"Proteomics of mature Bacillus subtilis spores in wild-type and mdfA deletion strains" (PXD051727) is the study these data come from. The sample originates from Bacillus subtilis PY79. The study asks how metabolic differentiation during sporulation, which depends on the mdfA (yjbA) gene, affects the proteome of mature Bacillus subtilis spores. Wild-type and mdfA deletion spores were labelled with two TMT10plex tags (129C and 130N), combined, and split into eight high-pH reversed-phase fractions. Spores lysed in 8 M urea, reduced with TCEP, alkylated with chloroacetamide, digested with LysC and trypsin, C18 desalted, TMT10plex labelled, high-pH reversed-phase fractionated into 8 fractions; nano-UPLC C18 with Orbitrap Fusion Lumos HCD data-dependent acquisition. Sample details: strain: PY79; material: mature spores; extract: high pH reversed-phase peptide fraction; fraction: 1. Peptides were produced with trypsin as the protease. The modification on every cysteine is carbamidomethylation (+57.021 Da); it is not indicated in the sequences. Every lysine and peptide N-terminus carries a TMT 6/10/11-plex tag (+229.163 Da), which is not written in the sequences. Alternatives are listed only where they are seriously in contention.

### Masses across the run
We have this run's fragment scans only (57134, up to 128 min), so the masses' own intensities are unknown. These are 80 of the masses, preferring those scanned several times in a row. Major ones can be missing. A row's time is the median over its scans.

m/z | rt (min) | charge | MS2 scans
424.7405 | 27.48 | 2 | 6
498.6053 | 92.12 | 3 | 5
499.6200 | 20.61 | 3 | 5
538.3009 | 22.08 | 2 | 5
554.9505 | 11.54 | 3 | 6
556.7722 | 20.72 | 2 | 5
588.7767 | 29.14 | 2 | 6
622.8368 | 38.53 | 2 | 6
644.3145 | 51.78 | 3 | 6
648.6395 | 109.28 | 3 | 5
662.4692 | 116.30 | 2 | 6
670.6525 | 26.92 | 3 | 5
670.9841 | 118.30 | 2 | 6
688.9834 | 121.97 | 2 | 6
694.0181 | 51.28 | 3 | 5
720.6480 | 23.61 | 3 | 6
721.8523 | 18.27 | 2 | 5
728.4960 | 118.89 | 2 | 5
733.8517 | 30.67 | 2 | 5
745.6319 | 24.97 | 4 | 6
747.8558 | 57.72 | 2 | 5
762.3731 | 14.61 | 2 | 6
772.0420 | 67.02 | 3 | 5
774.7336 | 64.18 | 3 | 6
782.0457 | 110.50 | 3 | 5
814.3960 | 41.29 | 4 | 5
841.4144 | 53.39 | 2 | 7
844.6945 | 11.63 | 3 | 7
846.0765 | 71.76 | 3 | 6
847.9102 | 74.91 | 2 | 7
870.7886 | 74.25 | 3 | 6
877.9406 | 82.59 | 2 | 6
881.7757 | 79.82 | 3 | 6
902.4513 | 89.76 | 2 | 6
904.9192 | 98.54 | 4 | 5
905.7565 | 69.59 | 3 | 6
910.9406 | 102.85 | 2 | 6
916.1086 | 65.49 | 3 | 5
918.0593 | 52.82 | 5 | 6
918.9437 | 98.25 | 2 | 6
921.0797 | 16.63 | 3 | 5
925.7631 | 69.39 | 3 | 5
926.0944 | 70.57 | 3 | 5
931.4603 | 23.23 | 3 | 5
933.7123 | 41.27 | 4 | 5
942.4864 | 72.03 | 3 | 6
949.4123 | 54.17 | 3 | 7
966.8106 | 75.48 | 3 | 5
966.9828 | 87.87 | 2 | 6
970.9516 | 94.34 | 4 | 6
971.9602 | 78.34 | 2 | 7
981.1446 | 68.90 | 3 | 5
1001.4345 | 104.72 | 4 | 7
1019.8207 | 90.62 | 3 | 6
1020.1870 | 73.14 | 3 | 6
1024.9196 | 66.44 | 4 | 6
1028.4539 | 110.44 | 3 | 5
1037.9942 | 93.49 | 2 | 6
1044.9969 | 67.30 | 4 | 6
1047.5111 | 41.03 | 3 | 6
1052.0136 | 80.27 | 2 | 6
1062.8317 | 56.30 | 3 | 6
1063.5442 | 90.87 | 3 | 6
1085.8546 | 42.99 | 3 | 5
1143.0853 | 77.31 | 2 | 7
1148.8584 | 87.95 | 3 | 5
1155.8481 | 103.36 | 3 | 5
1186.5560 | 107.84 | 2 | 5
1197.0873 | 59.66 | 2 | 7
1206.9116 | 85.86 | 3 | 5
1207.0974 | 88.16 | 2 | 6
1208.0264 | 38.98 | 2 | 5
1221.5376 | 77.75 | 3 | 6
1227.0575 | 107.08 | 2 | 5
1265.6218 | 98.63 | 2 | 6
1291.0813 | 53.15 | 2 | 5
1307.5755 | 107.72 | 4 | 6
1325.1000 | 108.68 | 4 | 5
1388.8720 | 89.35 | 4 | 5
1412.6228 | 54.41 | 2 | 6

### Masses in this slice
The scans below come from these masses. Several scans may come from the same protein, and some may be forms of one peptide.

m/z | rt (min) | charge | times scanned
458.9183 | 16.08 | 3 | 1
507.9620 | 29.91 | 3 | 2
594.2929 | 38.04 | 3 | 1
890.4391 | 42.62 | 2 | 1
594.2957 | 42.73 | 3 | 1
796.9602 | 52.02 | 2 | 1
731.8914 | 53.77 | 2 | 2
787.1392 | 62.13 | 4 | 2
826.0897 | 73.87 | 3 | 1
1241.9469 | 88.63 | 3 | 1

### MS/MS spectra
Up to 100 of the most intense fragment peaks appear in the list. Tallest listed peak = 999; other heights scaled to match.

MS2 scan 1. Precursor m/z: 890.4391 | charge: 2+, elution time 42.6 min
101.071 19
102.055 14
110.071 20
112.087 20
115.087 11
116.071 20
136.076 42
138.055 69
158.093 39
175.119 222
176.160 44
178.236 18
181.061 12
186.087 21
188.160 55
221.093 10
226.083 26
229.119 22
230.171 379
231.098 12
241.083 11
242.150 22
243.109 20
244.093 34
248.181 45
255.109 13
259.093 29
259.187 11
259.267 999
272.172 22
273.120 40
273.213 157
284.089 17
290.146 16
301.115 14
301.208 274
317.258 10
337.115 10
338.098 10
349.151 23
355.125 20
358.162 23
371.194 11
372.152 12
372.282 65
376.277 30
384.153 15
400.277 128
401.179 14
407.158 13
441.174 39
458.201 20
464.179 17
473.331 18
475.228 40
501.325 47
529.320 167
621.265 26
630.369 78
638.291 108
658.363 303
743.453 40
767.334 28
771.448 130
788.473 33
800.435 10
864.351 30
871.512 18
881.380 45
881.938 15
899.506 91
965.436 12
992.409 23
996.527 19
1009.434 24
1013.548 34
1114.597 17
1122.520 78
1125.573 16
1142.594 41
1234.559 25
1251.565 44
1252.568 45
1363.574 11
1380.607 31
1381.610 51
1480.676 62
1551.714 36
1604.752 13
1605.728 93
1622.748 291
Candidate: AVEELQNEYGQDR (0.99)
Protein: Peptidase T (pepT, P55179)
What each peak is:
m/z 101.071: imm(Q)
m/z 102.055: imm(E)
m/z 112.087: imm(R-NH3)
m/z 136.076: imm(Y)
m/z 158.093: y1-NH3
m/z 175.119: y1
m/z 186.087: internal GQ
m/z 221.093: internal YG
m/z 226.083: internal NE-H2O
m/z 229.119: internal VE
m/z 230.171: cleaved tag
m/z 231.098: internal EE-CO
m/z 241.083: internal EE-H2O
m/z 242.150: internal LQ
m/z 243.109: internal QN
m/z 244.093: internal NE
m/z 259.093: internal EE
m/z 273.120: y2-NH3
m/z 273.213: a1
m/z 290.146: y2
m/z 301.115: internal GQD
m/z 301.208: b1
m/z 349.151: internal YGQ
m/z 358.162: internal VEE
m/z 371.194: internal ELQ
m/z 372.152: internal QNE
m/z 372.282: a2
m/z 400.277: b2
m/z 401.179: y3-NH3
m/z 407.158: internal NEY
m/z 458.201: y4-NH3
m/z 464.179: internal NEYG
m/z 475.228: y4
m/z 501.325: a3
m/z 529.320: b3
m/z 621.265: y5-NH3
m/z 630.369: a4
m/z 638.291: y5
m/z 658.363: b4
m/z 743.453: a5
m/z 767.334: y6
m/z 771.448: b5
m/z 864.351: y7-NH3
m/z 871.512: a6
m/z 881.380: y7
m/z 899.506: b6
m/z 992.409: y8-NH3
m/z 996.527: b7-NH3
m/z 1009.434: y8
m/z 1013.548: b7
m/z 1114.597: a8
m/z 1122.520: y9
m/z 1125.573: b8-NH3
m/z 1142.594: b8
m/z 1251.565: y10
m/z 1252.568: y10 iso1
m/z 1363.574: y11-NH3
m/z 1380.607: y11
m/z 1381.610: y11 iso1

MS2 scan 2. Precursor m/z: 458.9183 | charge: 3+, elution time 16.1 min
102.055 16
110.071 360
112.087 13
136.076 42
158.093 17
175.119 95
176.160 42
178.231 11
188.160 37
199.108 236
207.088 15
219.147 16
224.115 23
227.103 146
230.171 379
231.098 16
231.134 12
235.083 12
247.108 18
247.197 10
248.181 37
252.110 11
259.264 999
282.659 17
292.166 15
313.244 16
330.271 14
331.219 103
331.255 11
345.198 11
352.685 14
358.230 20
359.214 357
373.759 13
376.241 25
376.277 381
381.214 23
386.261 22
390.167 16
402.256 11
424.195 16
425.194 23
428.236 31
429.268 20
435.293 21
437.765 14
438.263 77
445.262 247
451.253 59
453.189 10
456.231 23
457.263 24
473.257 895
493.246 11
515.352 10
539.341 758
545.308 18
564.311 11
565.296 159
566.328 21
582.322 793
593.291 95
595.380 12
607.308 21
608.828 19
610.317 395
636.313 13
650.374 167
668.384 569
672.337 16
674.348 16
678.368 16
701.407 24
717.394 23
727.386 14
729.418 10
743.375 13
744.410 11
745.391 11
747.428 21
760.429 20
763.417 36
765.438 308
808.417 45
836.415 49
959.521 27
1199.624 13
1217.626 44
Candidate: ENHPEYK (0.99)
Protein: Teichoic acid poly(glycerol phosphate) polymerase (tagF, P13485)
What each peak is:
m/z 102.055: imm(E)
m/z 110.071: imm(H)
m/z 136.076: imm(Y)
m/z 199.108: internal PE-CO
m/z 224.115: internal NH-CO
m/z 227.103: internal PE
m/z 230.171: cleaved tag
m/z 252.110: internal NH
m/z 331.219: a1
m/z 359.214: b1
m/z 376.277: y1
m/z 390.167: internal PEY
m/z 445.262: a2
m/z 456.231: b2-NH3
m/z 473.257: b2
m/z 539.341: y2
m/z 582.322: a3
m/z 593.291: b3-NH3
m/z 610.317: b3
m/z 650.374: y3-H2O
m/z 668.384: y3
m/z 747.428: y4-H2O
m/z 765.438: y4
m/z 808.417: a5
m/z 836.415: b5

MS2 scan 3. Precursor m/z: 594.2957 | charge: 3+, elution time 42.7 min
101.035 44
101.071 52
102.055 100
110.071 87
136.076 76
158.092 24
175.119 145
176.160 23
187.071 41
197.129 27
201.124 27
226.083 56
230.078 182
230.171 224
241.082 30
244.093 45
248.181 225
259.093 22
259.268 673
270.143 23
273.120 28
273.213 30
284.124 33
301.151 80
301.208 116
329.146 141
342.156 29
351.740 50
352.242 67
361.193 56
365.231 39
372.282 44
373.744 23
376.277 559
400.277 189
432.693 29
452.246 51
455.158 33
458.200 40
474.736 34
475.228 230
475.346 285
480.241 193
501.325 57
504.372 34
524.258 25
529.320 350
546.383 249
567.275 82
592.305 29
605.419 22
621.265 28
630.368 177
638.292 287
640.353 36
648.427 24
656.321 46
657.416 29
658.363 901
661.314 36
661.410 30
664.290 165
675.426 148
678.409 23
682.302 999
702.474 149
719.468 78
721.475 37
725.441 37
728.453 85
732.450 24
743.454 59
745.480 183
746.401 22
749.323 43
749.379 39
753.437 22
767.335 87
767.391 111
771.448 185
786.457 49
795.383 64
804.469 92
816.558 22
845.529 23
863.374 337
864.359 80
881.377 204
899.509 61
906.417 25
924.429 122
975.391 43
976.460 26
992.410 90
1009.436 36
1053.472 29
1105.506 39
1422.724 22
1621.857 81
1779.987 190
Candidate: AVEELQNEYGQDR via the M+1 peak (0.99)
Protein: Peptidase T (pepT, P55179)
What each peak is:
m/z 101.071: imm(Q)
m/z 102.055: imm(E)
m/z 136.076: imm(Y)
m/z 158.092: y1-NH3
m/z 175.119: y1
m/z 226.083: internal NE-H2O
m/z 230.171: cleaved tag
m/z 241.082: internal EE-H2O
m/z 244.093: internal NE
m/z 259.093: internal EE
m/z 273.120: y2-NH3
m/z 273.213: a1
m/z 301.208: b1
m/z 372.282: a2
m/z 400.277: b2
m/z 458.200: y4-NH3
m/z 475.228: y4
m/z 501.325: a3
m/z 529.320: b3
m/z 621.265: y5-NH3
m/z 630.368: a4
m/z 638.292: y5
m/z 640.353: b4-H2O
m/z 658.363: b4
m/z 743.454: a5
m/z 749.323: y6-H2O
m/z 753.437: b5-H2O
m/z 767.335: y6
m/z 771.448: b5
m/z 863.374: y7-H2O
m/z 864.359: y7-NH3
m/z 881.377: y7
m/z 899.509: b6
m/z 992.410: y8-NH3
m/z 1009.436: y8

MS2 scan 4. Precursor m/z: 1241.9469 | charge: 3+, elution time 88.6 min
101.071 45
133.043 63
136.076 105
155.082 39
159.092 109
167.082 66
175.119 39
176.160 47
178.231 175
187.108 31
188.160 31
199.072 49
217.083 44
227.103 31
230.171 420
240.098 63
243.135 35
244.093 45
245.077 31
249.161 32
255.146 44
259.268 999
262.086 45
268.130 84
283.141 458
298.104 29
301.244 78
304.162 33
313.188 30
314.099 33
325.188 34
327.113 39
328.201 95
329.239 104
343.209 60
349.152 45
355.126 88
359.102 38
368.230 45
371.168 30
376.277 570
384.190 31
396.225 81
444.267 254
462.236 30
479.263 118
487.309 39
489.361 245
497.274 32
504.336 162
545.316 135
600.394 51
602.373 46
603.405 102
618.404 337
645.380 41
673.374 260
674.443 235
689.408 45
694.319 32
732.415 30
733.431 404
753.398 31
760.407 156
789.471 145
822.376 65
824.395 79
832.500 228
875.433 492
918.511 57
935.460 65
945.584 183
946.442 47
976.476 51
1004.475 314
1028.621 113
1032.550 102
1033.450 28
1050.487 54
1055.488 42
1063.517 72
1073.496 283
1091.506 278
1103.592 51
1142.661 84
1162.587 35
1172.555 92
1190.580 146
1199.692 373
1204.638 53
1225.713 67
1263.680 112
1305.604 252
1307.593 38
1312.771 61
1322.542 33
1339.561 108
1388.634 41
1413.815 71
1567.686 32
Candidate: VDTQSDESVDTCPSTPGQLTLGNM(ox)LVDELK (0.99)
Protein: Peptidase T (pepT, P55179)
What each peak is:
m/z 101.071: imm(Q)
m/z 133.043: imm(C(cam))
m/z 155.082: internal PG
m/z 187.108: internal SV
m/z 199.072: internal DT-H2O
m/z 217.083: internal DT
m/z 230.171: cleaved tag
m/z 243.135: internal EL
m/z 245.077: internal DE
m/z 262.086: internal TC
m/z 283.141: internal PGQ
m/z 301.244: a1
m/z 329.239: b1
m/z 376.277: y1
m/z 384.190: internal TPGQ
m/z 396.225: internal PGQL
m/z 444.267: b2
m/z 489.361: y2
m/z 497.274: internal PGQLT
m/z 545.316: b3
m/z 600.394: y3-H2O
m/z 618.404: y3
m/z 645.380: a4
m/z 673.374: b4
m/z 732.415: a5
m/z 733.431: y4
m/z 760.407: b5
m/z 832.500: y5
m/z 875.433: b6
m/z 945.584: y6
m/z 976.476: a7
m/z 1004.475: b7
m/z 1028.621: y7-CH4SO
m/z 1063.517: a8
m/z 1073.496: b8-H2O
m/z 1091.506: b8
m/z 1142.661: y8-CH4SO
m/z 1162.587: a9
m/z 1190.580: b9
m/z 1199.692: y9-CH4SO
m/z 1263.680: y9
m/z 1305.604: b10
m/z 1312.771: y10-CH4SO
m/z 1388.634: b11-H2O
m/z 1413.815: y11-CH4SO

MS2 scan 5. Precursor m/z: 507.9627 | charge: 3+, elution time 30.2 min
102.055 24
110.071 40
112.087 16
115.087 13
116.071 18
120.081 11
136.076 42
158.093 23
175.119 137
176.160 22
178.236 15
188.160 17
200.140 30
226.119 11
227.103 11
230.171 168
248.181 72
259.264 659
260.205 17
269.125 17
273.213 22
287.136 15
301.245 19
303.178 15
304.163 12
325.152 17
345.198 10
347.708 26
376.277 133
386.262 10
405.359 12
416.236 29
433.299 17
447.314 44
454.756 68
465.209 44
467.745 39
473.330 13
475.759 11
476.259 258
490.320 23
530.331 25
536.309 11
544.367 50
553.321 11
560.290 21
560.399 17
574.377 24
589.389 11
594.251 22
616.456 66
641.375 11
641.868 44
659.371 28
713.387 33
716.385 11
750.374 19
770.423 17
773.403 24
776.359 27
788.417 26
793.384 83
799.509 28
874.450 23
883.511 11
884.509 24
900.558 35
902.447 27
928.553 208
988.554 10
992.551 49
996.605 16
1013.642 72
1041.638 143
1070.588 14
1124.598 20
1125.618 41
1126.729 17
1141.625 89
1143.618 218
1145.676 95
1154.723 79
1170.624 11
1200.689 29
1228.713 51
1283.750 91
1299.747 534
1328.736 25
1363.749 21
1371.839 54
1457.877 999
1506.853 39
Candidate: M(ox)KEEIIER (0.90)
Protein: Peptidase T (pepT, P55179)
What each peak is:
m/z 102.055: imm(E)
m/z 112.087: imm(R-NH3)
m/z 158.093: y1-NH3
m/z 175.119: y1
m/z 230.171: cleaved tag
m/z 287.136: y2-NH3
m/z 304.163: y2
m/z 530.331: y4
m/z 553.321: b5(2+)
m/z 659.371: y5
m/z 788.417: y6
m/z 799.509: b3-CH4SO
m/z 928.553: b4-CH4SO
m/z 992.551: b4
m/z 1041.638: b5-CH4SO
m/z 1145.676: y7
m/z 1154.723: b6-CH4SO

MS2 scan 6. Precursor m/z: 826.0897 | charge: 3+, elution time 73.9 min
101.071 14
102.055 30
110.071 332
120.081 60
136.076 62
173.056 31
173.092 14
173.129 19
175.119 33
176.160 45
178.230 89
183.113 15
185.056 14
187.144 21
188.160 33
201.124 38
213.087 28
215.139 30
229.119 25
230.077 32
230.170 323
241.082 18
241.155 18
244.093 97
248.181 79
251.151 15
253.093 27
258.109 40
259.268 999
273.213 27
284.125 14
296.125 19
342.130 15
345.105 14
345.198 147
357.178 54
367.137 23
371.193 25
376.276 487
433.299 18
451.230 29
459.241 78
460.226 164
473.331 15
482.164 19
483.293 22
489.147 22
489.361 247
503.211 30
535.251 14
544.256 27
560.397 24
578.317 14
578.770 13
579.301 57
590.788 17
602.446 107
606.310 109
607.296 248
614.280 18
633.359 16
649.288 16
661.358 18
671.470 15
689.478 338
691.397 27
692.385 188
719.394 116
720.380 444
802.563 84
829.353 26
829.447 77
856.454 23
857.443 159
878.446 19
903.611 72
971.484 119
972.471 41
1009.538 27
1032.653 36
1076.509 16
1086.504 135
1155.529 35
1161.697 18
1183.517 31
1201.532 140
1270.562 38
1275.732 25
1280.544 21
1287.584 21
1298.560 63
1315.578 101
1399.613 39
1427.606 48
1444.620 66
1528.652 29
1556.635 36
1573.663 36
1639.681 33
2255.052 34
Candidate: N(deam)DFLHNDN(deam)NEETISLIK (0.90) / N(deam)DFLHN(deam)DNNEETISLIK (0.05)
Protein: Teichoic acid poly(glycerol phosphate) polymerase (tagF, P13485)
What each peak is for the first candidate:
m/z 102.055: imm(E)
m/z 110.071: imm(H)
m/z 120.081: imm(F)
m/z 173.129: internal IS-CO
m/z 183.113: internal IS-H2O
m/z 187.144: internal TI-CO
m/z 201.124: internal IS
m/z 215.139: internal TI
m/z 230.077: internal ND
m/z 230.170: cleaved tag
m/z 244.093: internal NE
m/z 251.151: internal LH
m/z 345.105: internal NDN(deam)
m/z 345.198: b1
m/z 367.137: internal HND
m/z 376.276: y1
m/z 460.226: b2
m/z 482.164: internal HNDN(deam)
m/z 489.361: y2
m/z 579.301: a3
m/z 602.446: y3
m/z 607.296: b3
m/z 649.288: b9-H2O(2+)
m/z 671.470: y4-H2O
m/z 689.478: y4
m/z 692.385: a4
m/z 720.380: b4
m/z 802.563: y5
m/z 829.353: b12-NH3(2+)
m/z 829.447: a5
m/z 857.443: b5
m/z 903.611: y6
m/z 971.484: b6
m/z 1032.653: y7
m/z 1086.504: b7
m/z 1161.697: y8
m/z 1183.517: b8-H2O
m/z 1201.532: b8
m/z 1275.732: y9
m/z 1287.584: a9
m/z 1298.560: b9-NH3
m/z 1315.578: b9
m/z 1427.606: b10-NH3
m/z 1444.620: b10
m/z 1556.635: b11-NH3
m/z 1573.663: b11

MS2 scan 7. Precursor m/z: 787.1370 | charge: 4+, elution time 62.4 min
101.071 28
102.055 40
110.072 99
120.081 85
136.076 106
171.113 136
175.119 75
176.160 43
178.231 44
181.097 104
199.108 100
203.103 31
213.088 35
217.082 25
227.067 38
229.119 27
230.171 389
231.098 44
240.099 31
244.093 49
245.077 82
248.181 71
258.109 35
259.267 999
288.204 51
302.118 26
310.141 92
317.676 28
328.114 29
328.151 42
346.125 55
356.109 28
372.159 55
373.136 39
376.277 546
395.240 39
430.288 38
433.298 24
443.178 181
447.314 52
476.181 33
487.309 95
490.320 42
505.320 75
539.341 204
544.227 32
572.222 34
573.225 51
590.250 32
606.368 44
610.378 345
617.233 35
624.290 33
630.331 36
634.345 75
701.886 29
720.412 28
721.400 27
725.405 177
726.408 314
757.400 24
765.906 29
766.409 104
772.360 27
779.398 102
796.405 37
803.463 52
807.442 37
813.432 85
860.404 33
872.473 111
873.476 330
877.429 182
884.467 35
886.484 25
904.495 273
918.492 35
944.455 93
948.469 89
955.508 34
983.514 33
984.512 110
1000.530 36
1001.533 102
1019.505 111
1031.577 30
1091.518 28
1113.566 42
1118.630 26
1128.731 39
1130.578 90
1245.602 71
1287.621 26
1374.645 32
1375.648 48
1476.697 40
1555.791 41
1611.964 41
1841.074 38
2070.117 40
Candidate: SIGM(ox)QDAAIDENGYVM(ox)ATLPSNTEK (0.99)
Protein: Peptidase T (pepT, P55179)
What each peak is:
m/z 101.071: imm(Q)
m/z 102.055: imm(E)
m/z 136.076: imm(Y)
m/z 230.171: cleaved tag
m/z 258.109: internal DAA
m/z 376.277: y1
m/z 430.288: b2
m/z 487.309: b3
m/z 505.320: y2
m/z 606.368: y3
m/z 634.345: b4
m/z 720.412: y4
m/z 807.442: y5
m/z 813.432: b6-CH4SO
m/z 860.404: b6-NH3
m/z 877.429: b6
m/z 884.467: b7-CH4SO
m/z 886.484: y6-H2O
m/z 904.495: y6
m/z 948.469: b7
m/z 955.508: b8-CH4SO
m/z 1019.505: b8
m/z 1118.630: y8

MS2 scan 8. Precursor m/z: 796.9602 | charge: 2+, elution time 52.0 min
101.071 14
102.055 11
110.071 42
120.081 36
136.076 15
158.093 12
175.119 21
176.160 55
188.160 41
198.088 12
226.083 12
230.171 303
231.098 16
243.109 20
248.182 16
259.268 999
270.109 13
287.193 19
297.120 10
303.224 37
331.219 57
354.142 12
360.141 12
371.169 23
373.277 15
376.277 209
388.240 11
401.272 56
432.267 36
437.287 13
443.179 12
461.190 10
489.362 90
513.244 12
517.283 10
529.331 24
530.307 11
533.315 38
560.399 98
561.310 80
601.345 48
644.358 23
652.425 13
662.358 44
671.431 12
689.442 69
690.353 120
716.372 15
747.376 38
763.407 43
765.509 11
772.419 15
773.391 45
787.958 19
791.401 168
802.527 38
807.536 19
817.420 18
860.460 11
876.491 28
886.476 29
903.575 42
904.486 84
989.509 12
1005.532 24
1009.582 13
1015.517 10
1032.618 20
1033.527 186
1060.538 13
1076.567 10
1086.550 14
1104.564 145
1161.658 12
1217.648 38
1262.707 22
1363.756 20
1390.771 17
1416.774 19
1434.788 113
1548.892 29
Candidate: TTEETIEAIK (0.99)
Protein: Teichoic acid poly(glycerol phosphate) polymerase (tagF, P13485)
What each peak is:
m/z 102.055: imm(E)
m/z 230.171: cleaved tag
m/z 231.098: internal TE
m/z 303.224: a1
m/z 331.219: b1
m/z 360.141: internal TEE
m/z 376.277: y1
m/z 432.267: b2
m/z 461.190: internal TEET
m/z 489.362: y2
m/z 533.315: a3
m/z 560.399: y3
m/z 561.310: b3
m/z 662.358: a4
m/z 671.431: y4-H2O
m/z 689.442: y4
m/z 690.353: b4
m/z 763.407: a5
m/z 773.391: b5-H2O
m/z 787.958: parent-H2O(2+)
m/z 791.401: b5
m/z 802.527: y5
m/z 876.491: a6
m/z 886.476: b6-H2O
m/z 903.575: y6
m/z 904.486: b6
m/z 1005.532: a7
m/z 1015.517: b7-H2O
m/z 1032.618: y7
m/z 1033.527: b7
m/z 1076.567: a8
m/z 1086.550: b8-H2O
m/z 1104.564: b8
m/z 1161.658: y8
m/z 1217.648: b9
m/z 1262.707: y9

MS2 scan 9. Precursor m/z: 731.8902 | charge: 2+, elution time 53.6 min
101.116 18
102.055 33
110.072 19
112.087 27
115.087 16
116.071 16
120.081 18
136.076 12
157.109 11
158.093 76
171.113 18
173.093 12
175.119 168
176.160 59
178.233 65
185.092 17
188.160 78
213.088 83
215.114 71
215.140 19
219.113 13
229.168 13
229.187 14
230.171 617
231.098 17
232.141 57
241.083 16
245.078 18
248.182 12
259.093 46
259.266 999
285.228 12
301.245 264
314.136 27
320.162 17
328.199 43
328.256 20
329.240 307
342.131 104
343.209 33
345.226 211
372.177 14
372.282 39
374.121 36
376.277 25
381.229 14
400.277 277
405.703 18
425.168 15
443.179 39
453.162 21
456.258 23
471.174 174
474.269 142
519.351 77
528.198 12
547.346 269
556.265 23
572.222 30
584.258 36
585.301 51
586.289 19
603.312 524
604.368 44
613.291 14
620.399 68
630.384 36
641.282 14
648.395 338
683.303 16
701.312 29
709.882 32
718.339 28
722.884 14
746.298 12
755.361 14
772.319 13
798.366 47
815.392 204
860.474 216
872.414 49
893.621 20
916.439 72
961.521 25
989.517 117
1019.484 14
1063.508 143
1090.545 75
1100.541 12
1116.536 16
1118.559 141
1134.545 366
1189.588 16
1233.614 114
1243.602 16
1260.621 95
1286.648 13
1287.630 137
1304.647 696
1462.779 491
Candidate: VAFTPDEEIGR (0.99)
Protein: Peptidase T (pepT, P55179)
What each peak is:
m/z 102.055: imm(E)
m/z 112.087: imm(R-NH3)
m/z 120.081: imm(F)
m/z 157.109: y1-H2O
m/z 158.093: y1-NH3
m/z 171.113: internal IG
m/z 175.119: y1
m/z 185.092: internal PD-CO
m/z 213.088: internal PD
m/z 215.114: y2-NH3
m/z 219.113: internal AF
m/z 230.171: cleaved tag
m/z 231.098: internal EE-CO
m/z 232.141: y2
m/z 241.083: internal EE-H2O
m/z 245.078: internal DE
m/z 259.093: internal EE
m/z 301.245: a1
m/z 314.136: internal TPD
m/z 320.162: internal AFT
m/z 328.199: y3-NH3
m/z 329.240: b1
m/z 342.131: internal PDE
m/z 345.226: y3
m/z 372.177: internal EEI
m/z 372.282: a2
m/z 374.121: internal DEE
m/z 400.277: b2
m/z 443.179: internal TPDE
m/z 456.258: y4-H2O
m/z 471.174: internal PDEE
m/z 474.269: y4
m/z 519.351: a3
m/z 547.346: b3
m/z 584.258: internal PDEEI
m/z 585.301: y5-H2O
m/z 586.289: y5-NH3
m/z 603.312: y5
m/z 620.399: a4
m/z 630.384: b4-H2O
m/z 641.282: internal PDEEIG
m/z 648.395: b4
m/z 701.312: y6-NH3
m/z 718.339: y6
m/z 722.884: parent-H2O(2+)
m/z 798.366: y7-NH3
m/z 815.392: y7
m/z 860.474: b6
m/z 916.439: y8
m/z 961.521: a7
m/z 989.517: b7
m/z 1063.508: y9
m/z 1100.541: b8-H2O
m/z 1116.536: y10-H2O
m/z 1118.559: b8
m/z 1134.545: y10
m/z 1462.779: parent

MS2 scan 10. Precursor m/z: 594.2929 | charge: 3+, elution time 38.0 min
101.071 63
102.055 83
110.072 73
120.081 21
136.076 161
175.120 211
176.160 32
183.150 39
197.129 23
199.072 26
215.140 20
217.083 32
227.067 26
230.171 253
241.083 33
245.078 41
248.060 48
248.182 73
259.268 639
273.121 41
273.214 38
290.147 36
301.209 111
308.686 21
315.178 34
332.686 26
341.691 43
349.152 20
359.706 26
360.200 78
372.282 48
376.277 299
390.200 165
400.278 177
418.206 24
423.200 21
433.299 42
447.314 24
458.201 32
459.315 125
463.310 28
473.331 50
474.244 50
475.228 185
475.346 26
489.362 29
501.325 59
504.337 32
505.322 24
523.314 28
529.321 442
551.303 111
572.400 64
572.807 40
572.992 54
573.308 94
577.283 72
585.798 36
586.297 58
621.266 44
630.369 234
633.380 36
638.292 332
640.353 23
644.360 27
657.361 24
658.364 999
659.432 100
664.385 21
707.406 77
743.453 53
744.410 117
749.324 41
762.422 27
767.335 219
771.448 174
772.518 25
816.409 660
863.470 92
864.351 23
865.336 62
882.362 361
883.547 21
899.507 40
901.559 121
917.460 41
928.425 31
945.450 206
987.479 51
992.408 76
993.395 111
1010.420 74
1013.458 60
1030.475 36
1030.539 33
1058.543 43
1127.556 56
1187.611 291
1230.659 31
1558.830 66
Compared with scan 1, this peptide measures about 0.99 Da heavier. Shared peaks include that scan's b4, b5, b6, y1, y2, y4, y5 and y6. Shifted by that mass: scan 1's y7 to 882.362, y8 to 1010.420.
Candidate: AVEELQN(deam)EYGQDR (0.90)
Protein: Peptidase T (pepT, P55179)
What each peak is:
m/z 101.071: imm(Q)
m/z 102.055: imm(E)
m/z 136.076: imm(Y)
m/z 175.120: y1
m/z 217.083: internal N(deam)E-CO
m/z 227.067: internal N(deam)E-H2O
m/z 230.171: cleaved tag
m/z 245.078: internal N(deam)E
m/z 273.121: y2-NH3
m/z 273.214: a1
m/z 290.147: y2
m/z 301.209: b1
m/z 349.152: internal YGQ
m/z 372.282: a2
m/z 400.278: b2
m/z 418.206: y3
m/z 458.201: y4-NH3
m/z 475.228: y4
m/z 501.325: a3
m/z 529.321: b3
m/z 621.266: y5-NH3
m/z 630.369: a4
m/z 638.292: y5
m/z 640.353: b4-H2O
m/z 658.364: b4
m/z 743.453: a5
m/z 749.324: y6-H2O
m/z 767.335: y6
m/z 771.448: b5
m/z 864.351: y7-H2O
m/z 865.336: y7-NH3
m/z 882.362: y7
m/z 899.507: b6
m/z 992.408: y8-H2O
m/z 993.395: y8-NH3
m/z 1010.420: y8

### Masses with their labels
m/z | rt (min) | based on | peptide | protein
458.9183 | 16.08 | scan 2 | ENHPEYK | tagF
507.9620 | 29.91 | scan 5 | M(ox)KEEIIER | pepT
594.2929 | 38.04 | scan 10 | AVEELQN(deam)EYGQDR | pepT
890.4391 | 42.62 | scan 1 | AVEELQNEYGQDR | pepT
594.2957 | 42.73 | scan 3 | AVEELQNEYGQDR via the M+1 peak | pepT
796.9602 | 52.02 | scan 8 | TTEETIEAIK | tagF
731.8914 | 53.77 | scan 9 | VAFTPDEEIGR | pepT
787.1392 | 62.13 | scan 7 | SIGM(ox)QDAAIDENGYVM(ox)ATLPSNTEK | pepT
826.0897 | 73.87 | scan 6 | N(deam)DFLHNDN(deam)NEETISLIK (site uncertain) | tagF
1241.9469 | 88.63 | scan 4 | VDTQSDESVDTCPSTPGQLTLGNM(ox)LVDELK | pepT

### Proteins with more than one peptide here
- Scans 1, 3, 4, 5, 7, 9 and 10: 5 peptides of Peptidase T (pepT, P55179). These scans cover residues 1-8, 15-69, 170-180 and 300-312 of its 410 residues.
- Scans 2, 6 and 8: 3 peptides of Teichoic acid poly(glycerol phosphate) polymerase (tagF, P13485). These scans cover residues 407-413, 541-557 and 697-706 of its 746 residues.